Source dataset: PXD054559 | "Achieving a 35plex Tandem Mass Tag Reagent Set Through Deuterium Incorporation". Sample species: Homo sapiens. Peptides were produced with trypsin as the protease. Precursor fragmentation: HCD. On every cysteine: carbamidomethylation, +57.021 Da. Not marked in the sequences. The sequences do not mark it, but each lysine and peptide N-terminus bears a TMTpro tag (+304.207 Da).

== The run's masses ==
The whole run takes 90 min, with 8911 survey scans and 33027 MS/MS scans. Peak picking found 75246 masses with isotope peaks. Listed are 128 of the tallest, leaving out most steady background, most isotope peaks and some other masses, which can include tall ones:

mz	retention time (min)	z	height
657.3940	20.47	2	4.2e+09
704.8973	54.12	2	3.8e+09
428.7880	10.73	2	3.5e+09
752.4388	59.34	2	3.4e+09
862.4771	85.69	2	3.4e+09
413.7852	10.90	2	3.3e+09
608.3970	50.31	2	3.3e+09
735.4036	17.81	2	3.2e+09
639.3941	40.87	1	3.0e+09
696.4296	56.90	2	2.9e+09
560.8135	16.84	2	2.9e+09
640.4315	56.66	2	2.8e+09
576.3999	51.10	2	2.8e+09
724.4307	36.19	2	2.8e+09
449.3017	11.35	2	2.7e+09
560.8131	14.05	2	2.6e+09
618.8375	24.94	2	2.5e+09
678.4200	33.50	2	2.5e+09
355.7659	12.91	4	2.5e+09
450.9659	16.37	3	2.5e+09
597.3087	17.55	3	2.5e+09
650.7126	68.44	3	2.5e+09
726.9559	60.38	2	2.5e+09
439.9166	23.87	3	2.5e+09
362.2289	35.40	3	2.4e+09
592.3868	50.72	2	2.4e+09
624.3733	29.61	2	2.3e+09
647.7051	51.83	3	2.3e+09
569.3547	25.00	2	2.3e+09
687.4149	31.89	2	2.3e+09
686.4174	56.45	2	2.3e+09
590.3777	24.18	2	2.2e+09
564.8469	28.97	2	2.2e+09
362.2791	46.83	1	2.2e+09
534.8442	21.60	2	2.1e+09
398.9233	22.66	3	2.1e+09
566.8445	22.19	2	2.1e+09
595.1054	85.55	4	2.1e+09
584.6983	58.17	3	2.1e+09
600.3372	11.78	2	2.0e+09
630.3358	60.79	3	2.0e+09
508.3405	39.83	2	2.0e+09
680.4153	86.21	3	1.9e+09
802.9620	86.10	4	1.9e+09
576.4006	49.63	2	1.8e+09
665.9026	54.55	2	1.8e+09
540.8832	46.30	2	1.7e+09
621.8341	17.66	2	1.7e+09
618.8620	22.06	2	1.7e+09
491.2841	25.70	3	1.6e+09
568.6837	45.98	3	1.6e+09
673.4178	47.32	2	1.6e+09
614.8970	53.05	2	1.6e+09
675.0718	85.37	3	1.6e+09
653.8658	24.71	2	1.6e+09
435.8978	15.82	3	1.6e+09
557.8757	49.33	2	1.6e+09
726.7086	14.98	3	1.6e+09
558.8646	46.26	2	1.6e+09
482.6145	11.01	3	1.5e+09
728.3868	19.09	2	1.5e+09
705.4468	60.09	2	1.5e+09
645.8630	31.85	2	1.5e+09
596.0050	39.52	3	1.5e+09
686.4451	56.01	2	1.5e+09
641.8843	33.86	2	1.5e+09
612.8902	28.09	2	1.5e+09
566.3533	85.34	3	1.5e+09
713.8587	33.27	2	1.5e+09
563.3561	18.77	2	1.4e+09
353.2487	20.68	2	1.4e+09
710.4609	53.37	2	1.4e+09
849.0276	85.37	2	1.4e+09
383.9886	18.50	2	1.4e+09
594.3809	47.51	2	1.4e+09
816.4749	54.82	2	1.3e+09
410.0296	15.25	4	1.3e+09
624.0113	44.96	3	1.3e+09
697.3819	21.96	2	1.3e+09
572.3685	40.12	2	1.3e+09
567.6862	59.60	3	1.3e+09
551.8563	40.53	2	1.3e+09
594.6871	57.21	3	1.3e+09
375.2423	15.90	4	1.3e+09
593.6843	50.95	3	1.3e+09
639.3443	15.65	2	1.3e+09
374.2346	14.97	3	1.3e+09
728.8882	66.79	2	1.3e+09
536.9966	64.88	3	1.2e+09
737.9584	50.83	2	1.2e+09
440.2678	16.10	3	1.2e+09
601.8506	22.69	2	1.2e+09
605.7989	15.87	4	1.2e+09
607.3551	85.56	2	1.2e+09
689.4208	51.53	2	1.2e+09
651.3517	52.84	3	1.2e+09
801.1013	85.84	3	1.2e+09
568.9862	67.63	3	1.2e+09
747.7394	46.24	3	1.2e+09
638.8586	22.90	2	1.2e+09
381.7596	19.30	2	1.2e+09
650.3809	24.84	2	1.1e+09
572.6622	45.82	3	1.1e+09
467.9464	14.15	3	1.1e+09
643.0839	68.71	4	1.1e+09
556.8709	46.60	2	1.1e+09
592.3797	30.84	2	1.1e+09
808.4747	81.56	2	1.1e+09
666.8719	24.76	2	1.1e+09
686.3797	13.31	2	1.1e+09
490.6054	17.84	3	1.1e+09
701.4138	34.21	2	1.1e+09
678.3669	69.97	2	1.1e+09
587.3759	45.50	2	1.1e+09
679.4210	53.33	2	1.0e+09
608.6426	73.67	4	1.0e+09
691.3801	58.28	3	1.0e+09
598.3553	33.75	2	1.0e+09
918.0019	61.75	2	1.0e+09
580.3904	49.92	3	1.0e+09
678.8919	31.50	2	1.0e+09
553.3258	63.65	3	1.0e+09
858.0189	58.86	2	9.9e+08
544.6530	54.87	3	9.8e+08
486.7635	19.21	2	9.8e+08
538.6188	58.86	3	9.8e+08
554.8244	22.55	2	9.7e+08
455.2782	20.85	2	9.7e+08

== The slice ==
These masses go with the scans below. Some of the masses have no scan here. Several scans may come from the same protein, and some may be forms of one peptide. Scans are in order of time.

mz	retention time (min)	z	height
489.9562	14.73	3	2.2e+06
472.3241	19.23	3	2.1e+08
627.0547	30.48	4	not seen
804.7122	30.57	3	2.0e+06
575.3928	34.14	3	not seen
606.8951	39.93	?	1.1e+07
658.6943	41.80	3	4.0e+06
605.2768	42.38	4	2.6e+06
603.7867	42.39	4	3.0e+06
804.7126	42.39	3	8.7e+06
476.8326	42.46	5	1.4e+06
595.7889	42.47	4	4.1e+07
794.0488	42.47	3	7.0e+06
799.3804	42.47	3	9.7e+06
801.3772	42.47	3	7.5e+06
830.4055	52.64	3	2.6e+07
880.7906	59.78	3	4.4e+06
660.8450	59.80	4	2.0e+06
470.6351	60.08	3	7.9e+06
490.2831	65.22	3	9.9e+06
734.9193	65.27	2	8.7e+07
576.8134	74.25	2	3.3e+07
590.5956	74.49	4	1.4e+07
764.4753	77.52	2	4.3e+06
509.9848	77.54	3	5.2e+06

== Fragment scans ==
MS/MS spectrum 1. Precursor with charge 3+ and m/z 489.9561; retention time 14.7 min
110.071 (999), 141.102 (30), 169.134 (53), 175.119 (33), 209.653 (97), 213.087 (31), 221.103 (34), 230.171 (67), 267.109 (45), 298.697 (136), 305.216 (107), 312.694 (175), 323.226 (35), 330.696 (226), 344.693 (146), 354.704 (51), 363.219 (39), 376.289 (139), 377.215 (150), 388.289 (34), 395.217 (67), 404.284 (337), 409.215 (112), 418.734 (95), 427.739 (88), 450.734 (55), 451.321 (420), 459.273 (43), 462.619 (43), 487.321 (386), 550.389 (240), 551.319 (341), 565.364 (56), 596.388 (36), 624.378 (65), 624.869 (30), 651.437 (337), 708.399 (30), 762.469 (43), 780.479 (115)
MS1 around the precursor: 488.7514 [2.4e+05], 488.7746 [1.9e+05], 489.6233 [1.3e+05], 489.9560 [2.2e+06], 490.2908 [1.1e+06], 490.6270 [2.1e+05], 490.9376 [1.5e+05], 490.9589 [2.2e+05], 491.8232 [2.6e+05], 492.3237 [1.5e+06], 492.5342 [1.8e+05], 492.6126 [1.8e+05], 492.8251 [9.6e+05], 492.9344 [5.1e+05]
Peak labels:
- 110.071: Imm-H
- 267.109: int. HE
- 305.216: cleaved tag
- 344.693: b3^2
- 376.289: a1
- 404.284: b1
- 409.215: b4^2
- 450.734: b5-H2O^2
- 451.321: y1
- 459.273: y5^2
- 487.321: b2-CH4SO
- 550.389: y2
- 551.319: b2
- 624.378: b3-CH4SO
- 651.437: y3
- 762.469: y4-H2O
- 780.479: y4
Peptide call: VM(ox)HETVK
Reliability: secure
Close rivals: none
From: Hexokinase-2 (HK2, P52789)

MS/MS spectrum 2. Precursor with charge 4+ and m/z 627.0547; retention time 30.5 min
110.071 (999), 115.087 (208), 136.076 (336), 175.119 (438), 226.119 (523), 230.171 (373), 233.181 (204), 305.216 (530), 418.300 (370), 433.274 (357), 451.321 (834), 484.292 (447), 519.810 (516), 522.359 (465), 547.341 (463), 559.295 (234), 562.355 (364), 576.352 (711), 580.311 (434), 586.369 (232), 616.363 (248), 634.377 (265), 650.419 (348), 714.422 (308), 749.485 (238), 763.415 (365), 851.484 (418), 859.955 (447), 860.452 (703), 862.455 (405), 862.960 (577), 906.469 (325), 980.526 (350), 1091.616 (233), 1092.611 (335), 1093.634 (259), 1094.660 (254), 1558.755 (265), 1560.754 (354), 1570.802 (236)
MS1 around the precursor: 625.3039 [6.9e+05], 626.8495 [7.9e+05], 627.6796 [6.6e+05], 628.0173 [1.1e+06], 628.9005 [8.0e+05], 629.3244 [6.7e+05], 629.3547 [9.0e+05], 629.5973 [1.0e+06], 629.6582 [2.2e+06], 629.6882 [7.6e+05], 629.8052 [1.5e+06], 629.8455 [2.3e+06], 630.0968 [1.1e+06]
Peak labels:
- 110.071: Imm-H
- 136.076: Imm-Y
- 175.119: y1
- 305.216: cleaved tag
- 418.300: b1
- 547.341: b2
- 559.295: y9^2
- 586.369: y5
- 616.363: b3-H2O
- 634.377: b3
- 714.422: y6
- 763.415: b4
- 851.484: y7
- 980.526: y8
Peptide call: LESEM(ox)EDAYHEHQANLLR
Reliability: secure
Close rivals: none
From: Splicing factor, proline- and glutamine-rich (SFPQ, P23246)

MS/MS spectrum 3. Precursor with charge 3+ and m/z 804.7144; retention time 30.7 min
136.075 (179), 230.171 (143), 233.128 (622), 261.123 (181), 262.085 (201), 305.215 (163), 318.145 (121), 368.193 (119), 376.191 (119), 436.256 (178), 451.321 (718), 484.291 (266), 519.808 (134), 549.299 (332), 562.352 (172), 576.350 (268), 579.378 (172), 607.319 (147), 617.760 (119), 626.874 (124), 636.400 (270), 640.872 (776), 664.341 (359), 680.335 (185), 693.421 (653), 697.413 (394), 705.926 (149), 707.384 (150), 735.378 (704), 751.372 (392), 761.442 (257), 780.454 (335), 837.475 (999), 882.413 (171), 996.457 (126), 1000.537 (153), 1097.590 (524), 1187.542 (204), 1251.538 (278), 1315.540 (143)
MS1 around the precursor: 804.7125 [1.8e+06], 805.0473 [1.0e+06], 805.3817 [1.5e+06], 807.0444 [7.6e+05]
Peak labels:
- 136.075: Imm-Y
- 233.128: int. PY-CO
- 261.123: int. PY
- 262.085: int. M(ox)N
- 305.215: cleaved tag
- 318.145: int. PYG
- 436.256: b1
- 451.321: y1
- 549.299: y8^2
- 562.352: y2-NH3
- 579.378: y2
- 607.319: b4
- 636.400: y3
- 664.341: b5
- 693.421: y4
- 707.384: a6
- 735.378: b6
- 780.454: y5
- 837.475: y6
- 882.413: b7
- 996.457: b8
- 1000.537: y7
- 1097.590: y8
- 1251.538: b11-CH4SO
- 1315.540: b11
Peptide call: MGGGGAM(ox)NM(ox)GDPYGSGGQK
Reliability: secure
Close rivals: none
From: Splicing factor, proline- and glutamine-rich (SFPQ, P23246)

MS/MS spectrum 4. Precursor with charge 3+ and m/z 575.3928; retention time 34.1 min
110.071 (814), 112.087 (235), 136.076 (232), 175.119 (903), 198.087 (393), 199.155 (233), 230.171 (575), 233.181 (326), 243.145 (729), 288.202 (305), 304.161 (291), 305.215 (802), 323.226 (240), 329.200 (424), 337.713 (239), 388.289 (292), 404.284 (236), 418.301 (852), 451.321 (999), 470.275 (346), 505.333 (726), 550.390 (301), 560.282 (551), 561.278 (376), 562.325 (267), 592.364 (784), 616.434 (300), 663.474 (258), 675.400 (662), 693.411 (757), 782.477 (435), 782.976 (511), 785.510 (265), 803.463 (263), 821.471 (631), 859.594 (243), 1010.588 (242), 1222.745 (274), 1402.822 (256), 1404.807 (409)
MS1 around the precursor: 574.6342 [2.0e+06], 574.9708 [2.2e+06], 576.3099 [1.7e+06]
Peak labels:
- 305.215: cleaved tag
- 451.321: y1
- 550.390: y2
- 663.474: y3
- 859.594: y5
Peptide call: AGKPVIVK
Reliability: probable
Close rivals: none
From: Immunoglobulin-like and fibronectin type III domain-containing protein 1 (IGFN1, Q86VF2)

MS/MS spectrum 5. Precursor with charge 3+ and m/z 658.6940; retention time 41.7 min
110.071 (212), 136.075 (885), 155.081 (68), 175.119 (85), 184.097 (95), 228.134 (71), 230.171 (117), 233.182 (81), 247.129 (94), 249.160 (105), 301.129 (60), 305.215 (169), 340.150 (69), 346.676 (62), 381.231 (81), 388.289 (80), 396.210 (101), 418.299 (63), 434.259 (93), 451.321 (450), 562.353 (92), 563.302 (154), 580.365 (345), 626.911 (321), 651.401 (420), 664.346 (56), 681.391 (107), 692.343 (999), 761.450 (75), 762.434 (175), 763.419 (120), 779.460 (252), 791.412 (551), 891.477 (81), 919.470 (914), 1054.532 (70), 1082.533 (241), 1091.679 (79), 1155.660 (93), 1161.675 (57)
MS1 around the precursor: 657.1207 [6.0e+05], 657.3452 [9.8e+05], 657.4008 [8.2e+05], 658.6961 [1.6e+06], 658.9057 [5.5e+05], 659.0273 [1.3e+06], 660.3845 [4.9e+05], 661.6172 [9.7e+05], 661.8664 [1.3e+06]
Peak labels:
- 136.075: Imm-Y
- 228.134: int. VQ
- 305.215: cleaved tag
- 381.231: y4-H2O^2
- 434.259: b1
- 451.321: y1
- 562.353: y2-H2O
- 563.302: b2
- 580.365: y2
- 651.401: y3
- 664.346: a3
- 692.343: b3
- 761.450: y4-H2O
- 762.434: y4-NH3
- 763.419: a4
- 779.460: y4
- 791.412: b4
- 891.477: a5
- 919.470: b5
- 1082.533: b6
Peptide call: EEEVQYIQAEK
Reliability: secure
Close rivals: none
From: Antiviral innate immune response receptor RIG-I (RIGI, O95786)

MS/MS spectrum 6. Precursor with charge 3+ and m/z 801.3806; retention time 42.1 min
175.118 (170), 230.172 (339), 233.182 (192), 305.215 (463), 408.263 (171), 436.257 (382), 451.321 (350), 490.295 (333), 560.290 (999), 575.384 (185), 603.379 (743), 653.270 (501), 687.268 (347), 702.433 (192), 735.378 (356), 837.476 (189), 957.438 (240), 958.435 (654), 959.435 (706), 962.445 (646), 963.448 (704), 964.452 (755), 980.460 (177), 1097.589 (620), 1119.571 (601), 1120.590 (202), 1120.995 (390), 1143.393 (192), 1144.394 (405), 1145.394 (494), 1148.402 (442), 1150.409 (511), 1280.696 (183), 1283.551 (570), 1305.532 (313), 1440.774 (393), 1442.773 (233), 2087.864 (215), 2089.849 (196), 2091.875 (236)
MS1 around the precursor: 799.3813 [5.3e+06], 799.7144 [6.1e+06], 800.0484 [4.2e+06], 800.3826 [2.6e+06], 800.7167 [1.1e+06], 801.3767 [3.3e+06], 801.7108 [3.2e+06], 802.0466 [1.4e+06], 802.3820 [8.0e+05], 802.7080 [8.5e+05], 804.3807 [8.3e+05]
Peak labels:
- 305.215: cleaved tag
- 408.263: a1
- 436.257: b1
- 451.321: y1
- 735.378: b6
- 837.476: y6
- 962.445: b8-H2O
- 963.448: b8-H2O iso1
- 964.452: b8-H2O iso2
- 980.460: b8
- 1097.589: y8
- 1305.532: b11
Peptide call: MGGGGAMNMGDPYGSGGQK plus a sodium ion in place of a proton (+21.982 Da), site not determined
Reliability: uncertain
Close rivals: none
From: Splicing factor, proline- and glutamine-rich (SFPQ, P23246), if the peptide is right

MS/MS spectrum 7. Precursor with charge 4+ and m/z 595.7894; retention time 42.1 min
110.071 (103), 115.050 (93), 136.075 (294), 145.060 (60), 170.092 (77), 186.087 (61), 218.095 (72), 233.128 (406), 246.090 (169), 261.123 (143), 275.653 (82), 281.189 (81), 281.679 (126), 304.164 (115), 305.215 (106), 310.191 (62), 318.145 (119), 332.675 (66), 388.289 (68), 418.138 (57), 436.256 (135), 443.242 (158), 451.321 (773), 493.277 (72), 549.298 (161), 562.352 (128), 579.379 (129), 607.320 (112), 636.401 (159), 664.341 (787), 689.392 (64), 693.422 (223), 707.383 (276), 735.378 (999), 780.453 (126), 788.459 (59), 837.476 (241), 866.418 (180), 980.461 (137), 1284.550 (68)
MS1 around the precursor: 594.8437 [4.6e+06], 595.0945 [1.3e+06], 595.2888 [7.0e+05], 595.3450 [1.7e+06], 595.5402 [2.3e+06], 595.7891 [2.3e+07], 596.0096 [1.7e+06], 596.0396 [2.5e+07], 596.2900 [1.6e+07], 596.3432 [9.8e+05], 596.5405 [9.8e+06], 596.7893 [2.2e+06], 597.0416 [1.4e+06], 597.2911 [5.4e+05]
Against scan 3, this peptide measures about 31.99 Da lighter. Recurring here: that scan's b6, y1, y2, y3, y4, y5, y6 and y8^2.
Peak labels:
- 115.050: int. GG
- 136.075: Imm-Y
- 145.060: int. GS
- 186.087: int. GQ
- 218.095: int. MN-CO
- 233.128: int. PY-CO
- 246.090: int. MN
- 261.123: int. PY
- 281.679: y2-NH3^2
- 305.215: cleaved tag
- 310.191: y3-NH3^2
- 318.145: int. PYG
- 418.138: int. NMGD
- 436.256: b1
- 451.321: y1
- 493.277: b2
- 549.298: y8^2
- 562.352: y2-NH3
- 579.379: y2
- 607.320: b4
- 636.401: y3
- 664.341: b5
- 693.422: y4
- 707.383: a6
- 735.378: b6
- 780.453: y5
- 837.476: y6
- 866.418: b7
- 980.461: b8
Peptide call: MGGGGAMNMGDPYGSGGQK
Reliability: secure
Close rivals: none
From: Splicing factor, proline- and glutamine-rich (SFPQ, P23246)

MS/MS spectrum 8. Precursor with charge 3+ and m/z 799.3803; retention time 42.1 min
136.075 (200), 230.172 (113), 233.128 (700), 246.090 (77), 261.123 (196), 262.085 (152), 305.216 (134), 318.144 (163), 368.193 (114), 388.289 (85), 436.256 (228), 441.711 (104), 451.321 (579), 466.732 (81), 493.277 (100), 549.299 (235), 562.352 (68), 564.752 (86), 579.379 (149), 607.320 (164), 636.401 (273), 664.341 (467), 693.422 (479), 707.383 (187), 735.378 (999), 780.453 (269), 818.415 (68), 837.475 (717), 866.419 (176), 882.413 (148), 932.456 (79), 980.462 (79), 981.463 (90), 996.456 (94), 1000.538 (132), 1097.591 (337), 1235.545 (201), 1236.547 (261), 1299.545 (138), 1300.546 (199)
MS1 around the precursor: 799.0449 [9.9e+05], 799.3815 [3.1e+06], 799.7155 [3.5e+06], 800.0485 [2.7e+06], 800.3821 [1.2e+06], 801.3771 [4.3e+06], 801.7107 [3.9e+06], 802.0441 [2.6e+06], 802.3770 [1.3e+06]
Compared with scan 3, this peptide measures about 16.00 Da lighter. Shared peaks include scan 3's y2, y3, y4, y5, y6, y7, y8 and y8^2. Shifted by that mass: scan 3's b11 to 1299.545.
Peak labels:
- 136.075: Imm-Y
- 233.128: int. PY-CO
- 246.090: int. NM
- 261.123: int. PY
- 262.085: int. M(ox)N
- 305.216: cleaved tag
- 318.144: int. PYG
- 436.256: b1
- 451.321: y1
- 493.277: b2
- 549.299: y8^2
- 562.352: y2-NH3
- 579.379: y2
- 607.320: b4
- 636.401: y3
- 664.341: b5
- 693.422: y4
- 707.383: a6
- 735.378: b6
- 780.453: y5
- 818.415: b7-CH4SO
- 837.475: y6
- 882.413: b7
- 932.456: b8-CH4SO
- 996.456: b8
- 1000.538: y7
- 1097.591: y8
- 1235.545: b11-CH4SO
- 1236.547: b11-CH4SO iso1
- 1299.545: b11
- 1300.546: b11 iso1
Peptide call: MGGGGAM(ox)NMGDPYGSGGQK
Reliability: favoured
Close rivals: MGGGGAMNM(ox)GDPYGSGGQK [outside chance]
Localization is not certain.
From: Splicing factor, proline- and glutamine-rich (SFPQ, P23246)

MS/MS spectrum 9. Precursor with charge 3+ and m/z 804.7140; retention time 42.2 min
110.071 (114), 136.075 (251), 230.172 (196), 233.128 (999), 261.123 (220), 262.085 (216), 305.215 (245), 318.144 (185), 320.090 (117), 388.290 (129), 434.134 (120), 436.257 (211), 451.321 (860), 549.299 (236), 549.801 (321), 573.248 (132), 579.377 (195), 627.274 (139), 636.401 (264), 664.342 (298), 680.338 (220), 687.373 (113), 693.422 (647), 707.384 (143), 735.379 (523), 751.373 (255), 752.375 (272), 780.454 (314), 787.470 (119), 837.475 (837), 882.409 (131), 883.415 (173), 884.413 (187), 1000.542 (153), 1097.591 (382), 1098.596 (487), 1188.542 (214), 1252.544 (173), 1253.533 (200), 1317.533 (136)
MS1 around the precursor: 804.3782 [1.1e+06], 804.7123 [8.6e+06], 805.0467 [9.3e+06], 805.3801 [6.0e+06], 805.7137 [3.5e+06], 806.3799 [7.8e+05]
The same precursor as scan 3, but 11 min later. Shared peaks include scan 3's y2, y3, y4, y5, y6, y7, y8 and y8^2.
Peak labels:
- 136.075: Imm-Y
- 233.128: int. PY-CO
- 261.123: int. PY
- 262.085: int. M(ox)N
- 305.215: cleaved tag
- 318.144: int. PYG
- 320.090: int. M(ox)GD
- 434.134: int. NM(ox)GD
- 436.257: b1
- 451.321: y1
- 549.299: y8^2
- 549.801: y8^2 iso1
- 579.377: y2
- 636.401: y3
- 664.342: b5
- 693.422: y4
- 707.384: a6
- 735.379: b6
- 780.454: y5
- 837.475: y6
- 882.409: b7
- 1000.542: y7
- 1097.591: y8
- 1098.596: y8 iso1
Peptide call: MGGGGAM(ox)NM(ox)GDPYGSGGQK
Reliability: probable
Close rivals: none
From: Splicing factor, proline- and glutamine-rich (SFPQ, P23246)

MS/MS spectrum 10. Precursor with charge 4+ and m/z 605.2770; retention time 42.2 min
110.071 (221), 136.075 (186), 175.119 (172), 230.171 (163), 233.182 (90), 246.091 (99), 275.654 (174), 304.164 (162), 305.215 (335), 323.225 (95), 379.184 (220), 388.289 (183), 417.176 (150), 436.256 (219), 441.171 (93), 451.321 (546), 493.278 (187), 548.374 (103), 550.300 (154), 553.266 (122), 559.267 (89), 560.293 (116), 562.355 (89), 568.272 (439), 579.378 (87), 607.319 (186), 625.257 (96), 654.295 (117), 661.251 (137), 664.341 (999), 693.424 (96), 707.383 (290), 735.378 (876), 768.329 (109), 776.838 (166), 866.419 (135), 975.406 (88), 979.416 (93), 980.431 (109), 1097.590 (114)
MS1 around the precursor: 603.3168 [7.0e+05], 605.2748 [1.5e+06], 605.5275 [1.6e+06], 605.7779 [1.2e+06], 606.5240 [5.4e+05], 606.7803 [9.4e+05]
Against scan 7, this peptide measures about 37.95 Da heavier. The peaks in common include scan 7's b2, b4, b5, b6, b7, y1, y2 and y4.
Peak labels:
- 136.075: Imm-Y
- 246.091: int. MN
- 305.215: cleaved tag
- 436.256: b1
- 451.321: y1
- 493.278: b2
- 550.300: b3
- 562.355: y2-NH3
- 579.378: y2
- 607.319: b4
- 654.295: y10^2
- 664.341: b5
- 693.424: y4
- 707.383: a6
- 735.378: b6
- 768.329: y12-NH3^2
- 776.838: y12^2
- 866.419: b7
- 1097.590: y8
Peptide call: MGGGGAMNMGDPYGSGGQK with a calcium ion in place of two protons (+37.947 Da); the site is not settled
Reliability: probable
Close rivals: none
From: Splicing factor, proline- and glutamine-rich (SFPQ, P23246)

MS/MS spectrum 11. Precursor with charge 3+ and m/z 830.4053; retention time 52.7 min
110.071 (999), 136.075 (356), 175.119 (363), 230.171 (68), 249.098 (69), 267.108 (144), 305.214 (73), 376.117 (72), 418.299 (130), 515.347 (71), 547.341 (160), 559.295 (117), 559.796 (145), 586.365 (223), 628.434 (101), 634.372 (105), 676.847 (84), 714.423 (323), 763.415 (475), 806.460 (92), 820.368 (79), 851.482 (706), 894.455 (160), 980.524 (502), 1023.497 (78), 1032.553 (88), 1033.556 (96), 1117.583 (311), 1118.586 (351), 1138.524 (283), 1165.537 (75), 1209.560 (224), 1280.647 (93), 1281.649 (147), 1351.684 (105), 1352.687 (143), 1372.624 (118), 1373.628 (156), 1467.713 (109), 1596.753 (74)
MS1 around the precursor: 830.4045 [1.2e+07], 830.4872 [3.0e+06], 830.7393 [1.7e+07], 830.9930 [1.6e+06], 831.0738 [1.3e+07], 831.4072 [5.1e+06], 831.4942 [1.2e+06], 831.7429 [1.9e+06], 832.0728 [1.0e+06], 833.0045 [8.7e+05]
Relative to scan 2, this peptide measures about 16.00 Da lighter. Shared peaks include that scan's b3, b4, y1, y5, y6, y7, y8 and y9^2.
Peak labels:
- 110.071: Imm-H
- 136.075: Imm-Y
- 175.119: y1
- 249.098: int. HE-H2O
- 267.108: int. HE
- 305.214: cleaved tag
- 376.117: int. MED
- 418.299: b1
- 547.341: b2
- 559.295: y9^2
- 559.796: y9^2 iso1
- 586.365: y5
- 634.372: b3
- 714.423: y6
- 763.415: b4
- 851.482: y7
- 894.455: b5
- 980.524: y8
- 1023.497: b6
- 1117.583: y9
- 1118.586: y9 iso1
- 1138.524: b7
- 1209.560: b8
- 1280.647: y10
- 1351.684: y11
- 1352.687: y11 iso1
- 1372.624: b9
- 1373.628: b9 iso1
Peptide call: LESEMEDAYHEHQANLLR
Reliability: secure
Close rivals: none
From: Splicing factor, proline- and glutamine-rich (SFPQ, P23246)

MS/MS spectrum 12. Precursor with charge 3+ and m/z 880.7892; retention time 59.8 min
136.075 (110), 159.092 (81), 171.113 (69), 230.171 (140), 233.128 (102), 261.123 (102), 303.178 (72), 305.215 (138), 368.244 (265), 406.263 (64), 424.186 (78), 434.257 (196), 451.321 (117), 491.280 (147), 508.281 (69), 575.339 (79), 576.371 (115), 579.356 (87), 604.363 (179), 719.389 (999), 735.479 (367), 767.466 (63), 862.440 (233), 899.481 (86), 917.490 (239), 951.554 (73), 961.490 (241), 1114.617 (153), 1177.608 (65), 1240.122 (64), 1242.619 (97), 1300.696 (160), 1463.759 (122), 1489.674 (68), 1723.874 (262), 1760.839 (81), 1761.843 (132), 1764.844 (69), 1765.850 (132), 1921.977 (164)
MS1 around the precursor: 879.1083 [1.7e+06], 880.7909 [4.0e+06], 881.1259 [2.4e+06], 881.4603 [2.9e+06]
Peak labels:
- 136.075: Imm-Y
- 159.092: Imm-W
- 171.113: int. GI
- 233.128: int. PY-CO
- 261.123: int. PY
- 305.215: cleaved tag
- 368.244: y3^2
- 406.263: a1
- 424.186: int. PYY
- 434.257: b1
- 451.321: y1
- 491.280: b2
- 576.371: a3
- 604.363: b3
- 719.389: b4
- 735.479: y3
- 862.440: y10^2
- 899.481: b6-H2O
- 917.490: b6
- 951.554: y5
- 961.490: y12^2
- 1114.617: y6
- 1177.608: b8
- 1300.696: y7
- 1463.759: y8
- 1723.874: y10
- 1921.977: y12
Peptide call: EGIDPTPYYWYTDQRK
Reliability: secure
Close rivals: none
From: Asparagine--tRNA ligase, cytoplasmic (NARS1, O43776)

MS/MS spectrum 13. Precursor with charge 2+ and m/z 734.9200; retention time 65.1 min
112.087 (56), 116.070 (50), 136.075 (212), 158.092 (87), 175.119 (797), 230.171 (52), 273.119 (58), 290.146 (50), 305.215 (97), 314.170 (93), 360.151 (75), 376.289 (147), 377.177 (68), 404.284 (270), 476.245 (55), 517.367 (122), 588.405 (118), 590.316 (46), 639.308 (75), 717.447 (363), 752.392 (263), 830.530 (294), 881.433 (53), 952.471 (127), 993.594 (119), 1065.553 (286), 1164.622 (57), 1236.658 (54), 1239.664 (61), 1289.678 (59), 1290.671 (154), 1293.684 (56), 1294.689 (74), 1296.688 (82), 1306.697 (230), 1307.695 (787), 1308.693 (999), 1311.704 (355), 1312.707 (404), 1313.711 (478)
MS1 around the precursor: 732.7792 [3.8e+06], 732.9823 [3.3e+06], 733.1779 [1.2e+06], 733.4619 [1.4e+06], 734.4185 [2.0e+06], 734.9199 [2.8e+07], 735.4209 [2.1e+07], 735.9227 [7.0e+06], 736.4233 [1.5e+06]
Peak labels:
- 112.087: Imm-R-NH3
- 136.075: Imm-Y
- 158.092: y1-NH3
- 175.119: y1
- 273.119: y2-NH3
- 290.146: y2
- 305.215: cleaved tag
- 314.170: int. LAE
- 360.151: y3-NH3
- 376.289: a1
- 377.177: y3
- 404.284: b1
- 476.245: y4
- 517.367: b2
- 588.405: b3
- 639.308: y5
- 717.447: b4
- 752.392: y6
- 830.530: b5
- 881.433: y7
- 952.471: y8
- 993.594: b6
- 1065.553: y9
Peptide call: VLAELYVSDR
Reliability: secure
Close rivals: none
From: Asparagine--tRNA ligase, cytoplasmic (NARS1, O43776)

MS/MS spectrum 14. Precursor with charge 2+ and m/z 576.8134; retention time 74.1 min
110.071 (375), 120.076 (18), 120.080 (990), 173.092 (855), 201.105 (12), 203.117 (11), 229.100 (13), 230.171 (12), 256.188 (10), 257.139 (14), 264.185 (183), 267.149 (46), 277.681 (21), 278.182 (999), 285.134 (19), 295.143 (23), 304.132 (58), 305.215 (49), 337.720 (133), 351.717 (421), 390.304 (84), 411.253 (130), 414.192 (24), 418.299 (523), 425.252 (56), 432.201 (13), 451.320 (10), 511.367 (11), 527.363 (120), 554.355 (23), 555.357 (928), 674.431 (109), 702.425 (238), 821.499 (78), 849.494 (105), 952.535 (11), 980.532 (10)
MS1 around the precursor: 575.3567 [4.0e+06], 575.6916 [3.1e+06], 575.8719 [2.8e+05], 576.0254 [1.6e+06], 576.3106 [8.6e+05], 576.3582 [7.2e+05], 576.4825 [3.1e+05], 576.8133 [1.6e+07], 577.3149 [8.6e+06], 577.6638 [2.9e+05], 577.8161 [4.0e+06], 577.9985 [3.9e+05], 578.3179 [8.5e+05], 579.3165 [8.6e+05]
Peak labels: nothing assigned
Peptide call: none found

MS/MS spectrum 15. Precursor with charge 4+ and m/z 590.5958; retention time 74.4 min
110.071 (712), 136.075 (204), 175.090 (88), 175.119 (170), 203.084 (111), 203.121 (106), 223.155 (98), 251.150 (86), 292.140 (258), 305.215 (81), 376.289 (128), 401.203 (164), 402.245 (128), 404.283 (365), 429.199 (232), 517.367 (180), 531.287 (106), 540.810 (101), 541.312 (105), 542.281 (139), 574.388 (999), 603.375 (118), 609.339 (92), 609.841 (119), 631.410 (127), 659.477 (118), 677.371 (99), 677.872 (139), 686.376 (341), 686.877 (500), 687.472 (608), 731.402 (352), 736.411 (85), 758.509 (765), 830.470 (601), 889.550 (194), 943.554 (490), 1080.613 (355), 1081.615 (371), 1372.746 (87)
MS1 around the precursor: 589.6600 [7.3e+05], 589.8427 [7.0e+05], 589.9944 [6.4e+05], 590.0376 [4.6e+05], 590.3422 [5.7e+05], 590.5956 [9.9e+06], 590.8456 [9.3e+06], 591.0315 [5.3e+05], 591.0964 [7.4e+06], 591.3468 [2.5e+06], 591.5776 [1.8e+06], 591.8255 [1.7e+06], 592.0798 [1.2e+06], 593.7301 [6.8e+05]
Peak labels:
- 110.071: Imm-H
- 175.090: int. AM-CO
- 175.119: y1
- 203.084: int. AM
- 223.155: int. HI-CO
- 251.150: int. HI
- 292.140: int. PGH
- 305.215: cleaved tag
- 376.289: a1
- 402.245: y3
- 404.283: b1
- 429.199: int. PGHH
- 517.367: b2
- 531.287: y4
- 540.810: y9^2
- 541.312: y9^2 iso1
- 542.281: int. PGHHI
- 574.388: b3
- 609.339: y10^2
- 609.841: y10^2 iso1
- 659.477: a4
- 677.371: y12-H2O^2
- 677.872: y12-H2O^2 iso1
- 686.376: y12^2
- 686.877: y12^2 iso1
- 687.472: b4
- 731.402: y6
- 758.509: b5
- 830.470: y7
- 889.550: b6
- 943.554: y8
- 1080.613: y9
- 1081.615: y9 iso1
Peptide call: VLGLAMVPGHHIVSIEVQR
Reliability: secure
Close rivals: none
From: N-alpha-acetyltransferase 38, NatC auxiliary subunit (NAA38, Q9BRA0)

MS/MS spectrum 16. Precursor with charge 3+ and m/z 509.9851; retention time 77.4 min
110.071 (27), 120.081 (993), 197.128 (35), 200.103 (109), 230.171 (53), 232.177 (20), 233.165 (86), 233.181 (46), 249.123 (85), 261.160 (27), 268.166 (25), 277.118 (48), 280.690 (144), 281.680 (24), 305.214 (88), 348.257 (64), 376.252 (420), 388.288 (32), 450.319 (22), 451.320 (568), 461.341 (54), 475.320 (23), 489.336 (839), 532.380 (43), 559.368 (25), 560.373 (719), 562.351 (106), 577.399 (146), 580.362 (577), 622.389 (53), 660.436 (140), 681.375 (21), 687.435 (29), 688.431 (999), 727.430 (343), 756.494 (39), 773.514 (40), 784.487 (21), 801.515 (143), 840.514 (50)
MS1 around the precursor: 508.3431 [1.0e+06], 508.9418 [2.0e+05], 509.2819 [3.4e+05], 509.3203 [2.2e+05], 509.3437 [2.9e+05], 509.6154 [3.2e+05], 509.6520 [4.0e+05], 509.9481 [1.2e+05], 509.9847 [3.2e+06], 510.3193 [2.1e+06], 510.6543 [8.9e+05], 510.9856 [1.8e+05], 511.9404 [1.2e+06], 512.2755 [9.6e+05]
Peak labels:
- 120.081: Imm-F
- 200.103: int. AQ
- 233.165: int. LF-CO
- 249.123: int. FE-CO
- 261.160: int. LF
- 277.118: int. FE
- 281.680: y2-H2O^2
- 305.214: cleaved tag
- 348.257: a1
- 376.252: b1
- 451.320: y1
- 461.341: a2
- 489.336: b2
- 532.380: a3
- 560.373: b3
- 562.351: y2-H2O
- 580.362: y2
- 660.436: a4
- 688.431: b4
- 727.430: y3
- 784.487: b5-NH3
- 801.515: b5
- 840.514: y4
Peptide call: AIAQLFEK
Reliability: secure
Close rivals: none
From: Tyrosine-protein phosphatase non-receptor type 12 (PTPN12, Q05209)

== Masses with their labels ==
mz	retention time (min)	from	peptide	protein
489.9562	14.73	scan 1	VM(ox)HETVK	HK2
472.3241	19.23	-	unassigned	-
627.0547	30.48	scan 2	LESEM(ox)EDAYHEHQANLLR	SFPQ
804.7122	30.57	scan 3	MGGGGAM(ox)NM(ox)GDPYGSGGQK	SFPQ
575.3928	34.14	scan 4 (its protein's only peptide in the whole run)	AGKPVIVK	IGFN1 (rests on one peptide)
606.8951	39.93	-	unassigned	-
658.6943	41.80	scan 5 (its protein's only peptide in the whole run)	EEEVQYIQAEK	RIGI (rests on one peptide)
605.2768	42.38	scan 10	MGGGGAMNMGDPYGSGGQK with a calcium ion in place of two protons (+37.947 Da) (unlocalised)	SFPQ
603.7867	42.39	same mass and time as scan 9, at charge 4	MGGGGAM(ox)NM(ox)GDPYGSGGQK	SFPQ
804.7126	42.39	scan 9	MGGGGAM(ox)NM(ox)GDPYGSGGQK	SFPQ
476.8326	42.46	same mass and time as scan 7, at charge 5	MGGGGAMNMGDPYGSGGQK	SFPQ
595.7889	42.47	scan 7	MGGGGAMNMGDPYGSGGQK	SFPQ
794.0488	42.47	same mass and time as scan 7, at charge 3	MGGGGAMNMGDPYGSGGQK	SFPQ
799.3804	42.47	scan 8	MGGGGAM(ox)NMGDPYGSGGQK (site uncertain)	SFPQ
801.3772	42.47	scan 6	MGGGGAMNMGDPYGSGGQK + a sodium ion in place of a proton (+21.982 Da) (site open) (only a guess)	SFPQ, if the peptide is right
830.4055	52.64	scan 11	LESEMEDAYHEHQANLLR	SFPQ
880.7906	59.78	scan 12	EGIDPTPYYWYTDQRK	NARS1
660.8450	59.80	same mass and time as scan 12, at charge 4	EGIDPTPYYWYTDQRK	NARS1
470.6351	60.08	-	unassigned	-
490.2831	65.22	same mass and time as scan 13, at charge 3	VLAELYVSDR	NARS1
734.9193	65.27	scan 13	VLAELYVSDR	NARS1
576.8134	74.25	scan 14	unassigned	-
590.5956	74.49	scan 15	VLGLAMVPGHHIVSIEVQR	NAA38
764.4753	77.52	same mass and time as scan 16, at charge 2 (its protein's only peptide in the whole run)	AIAQLFEK	PTPN12 (rests on one peptide)
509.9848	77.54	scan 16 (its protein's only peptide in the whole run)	AIAQLFEK	PTPN12 (rests on one peptide)

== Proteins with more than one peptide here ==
- Scans 2, 3, 7, 8, 9, 10 and 11: 2 peptides of Splicing factor, proline- and glutamine-rich (SFPQ, P23246). These scans cover residues 519-536 and 612-630 of its 707 residues. Scan 6 may belong here too.
- Scans 12 and 13: 2 peptides of Asparagine--tRNA ligase, cytoplasmic (NARS1, O43776). These scans cover residues 2-11 and 492-507 of its 548 residues.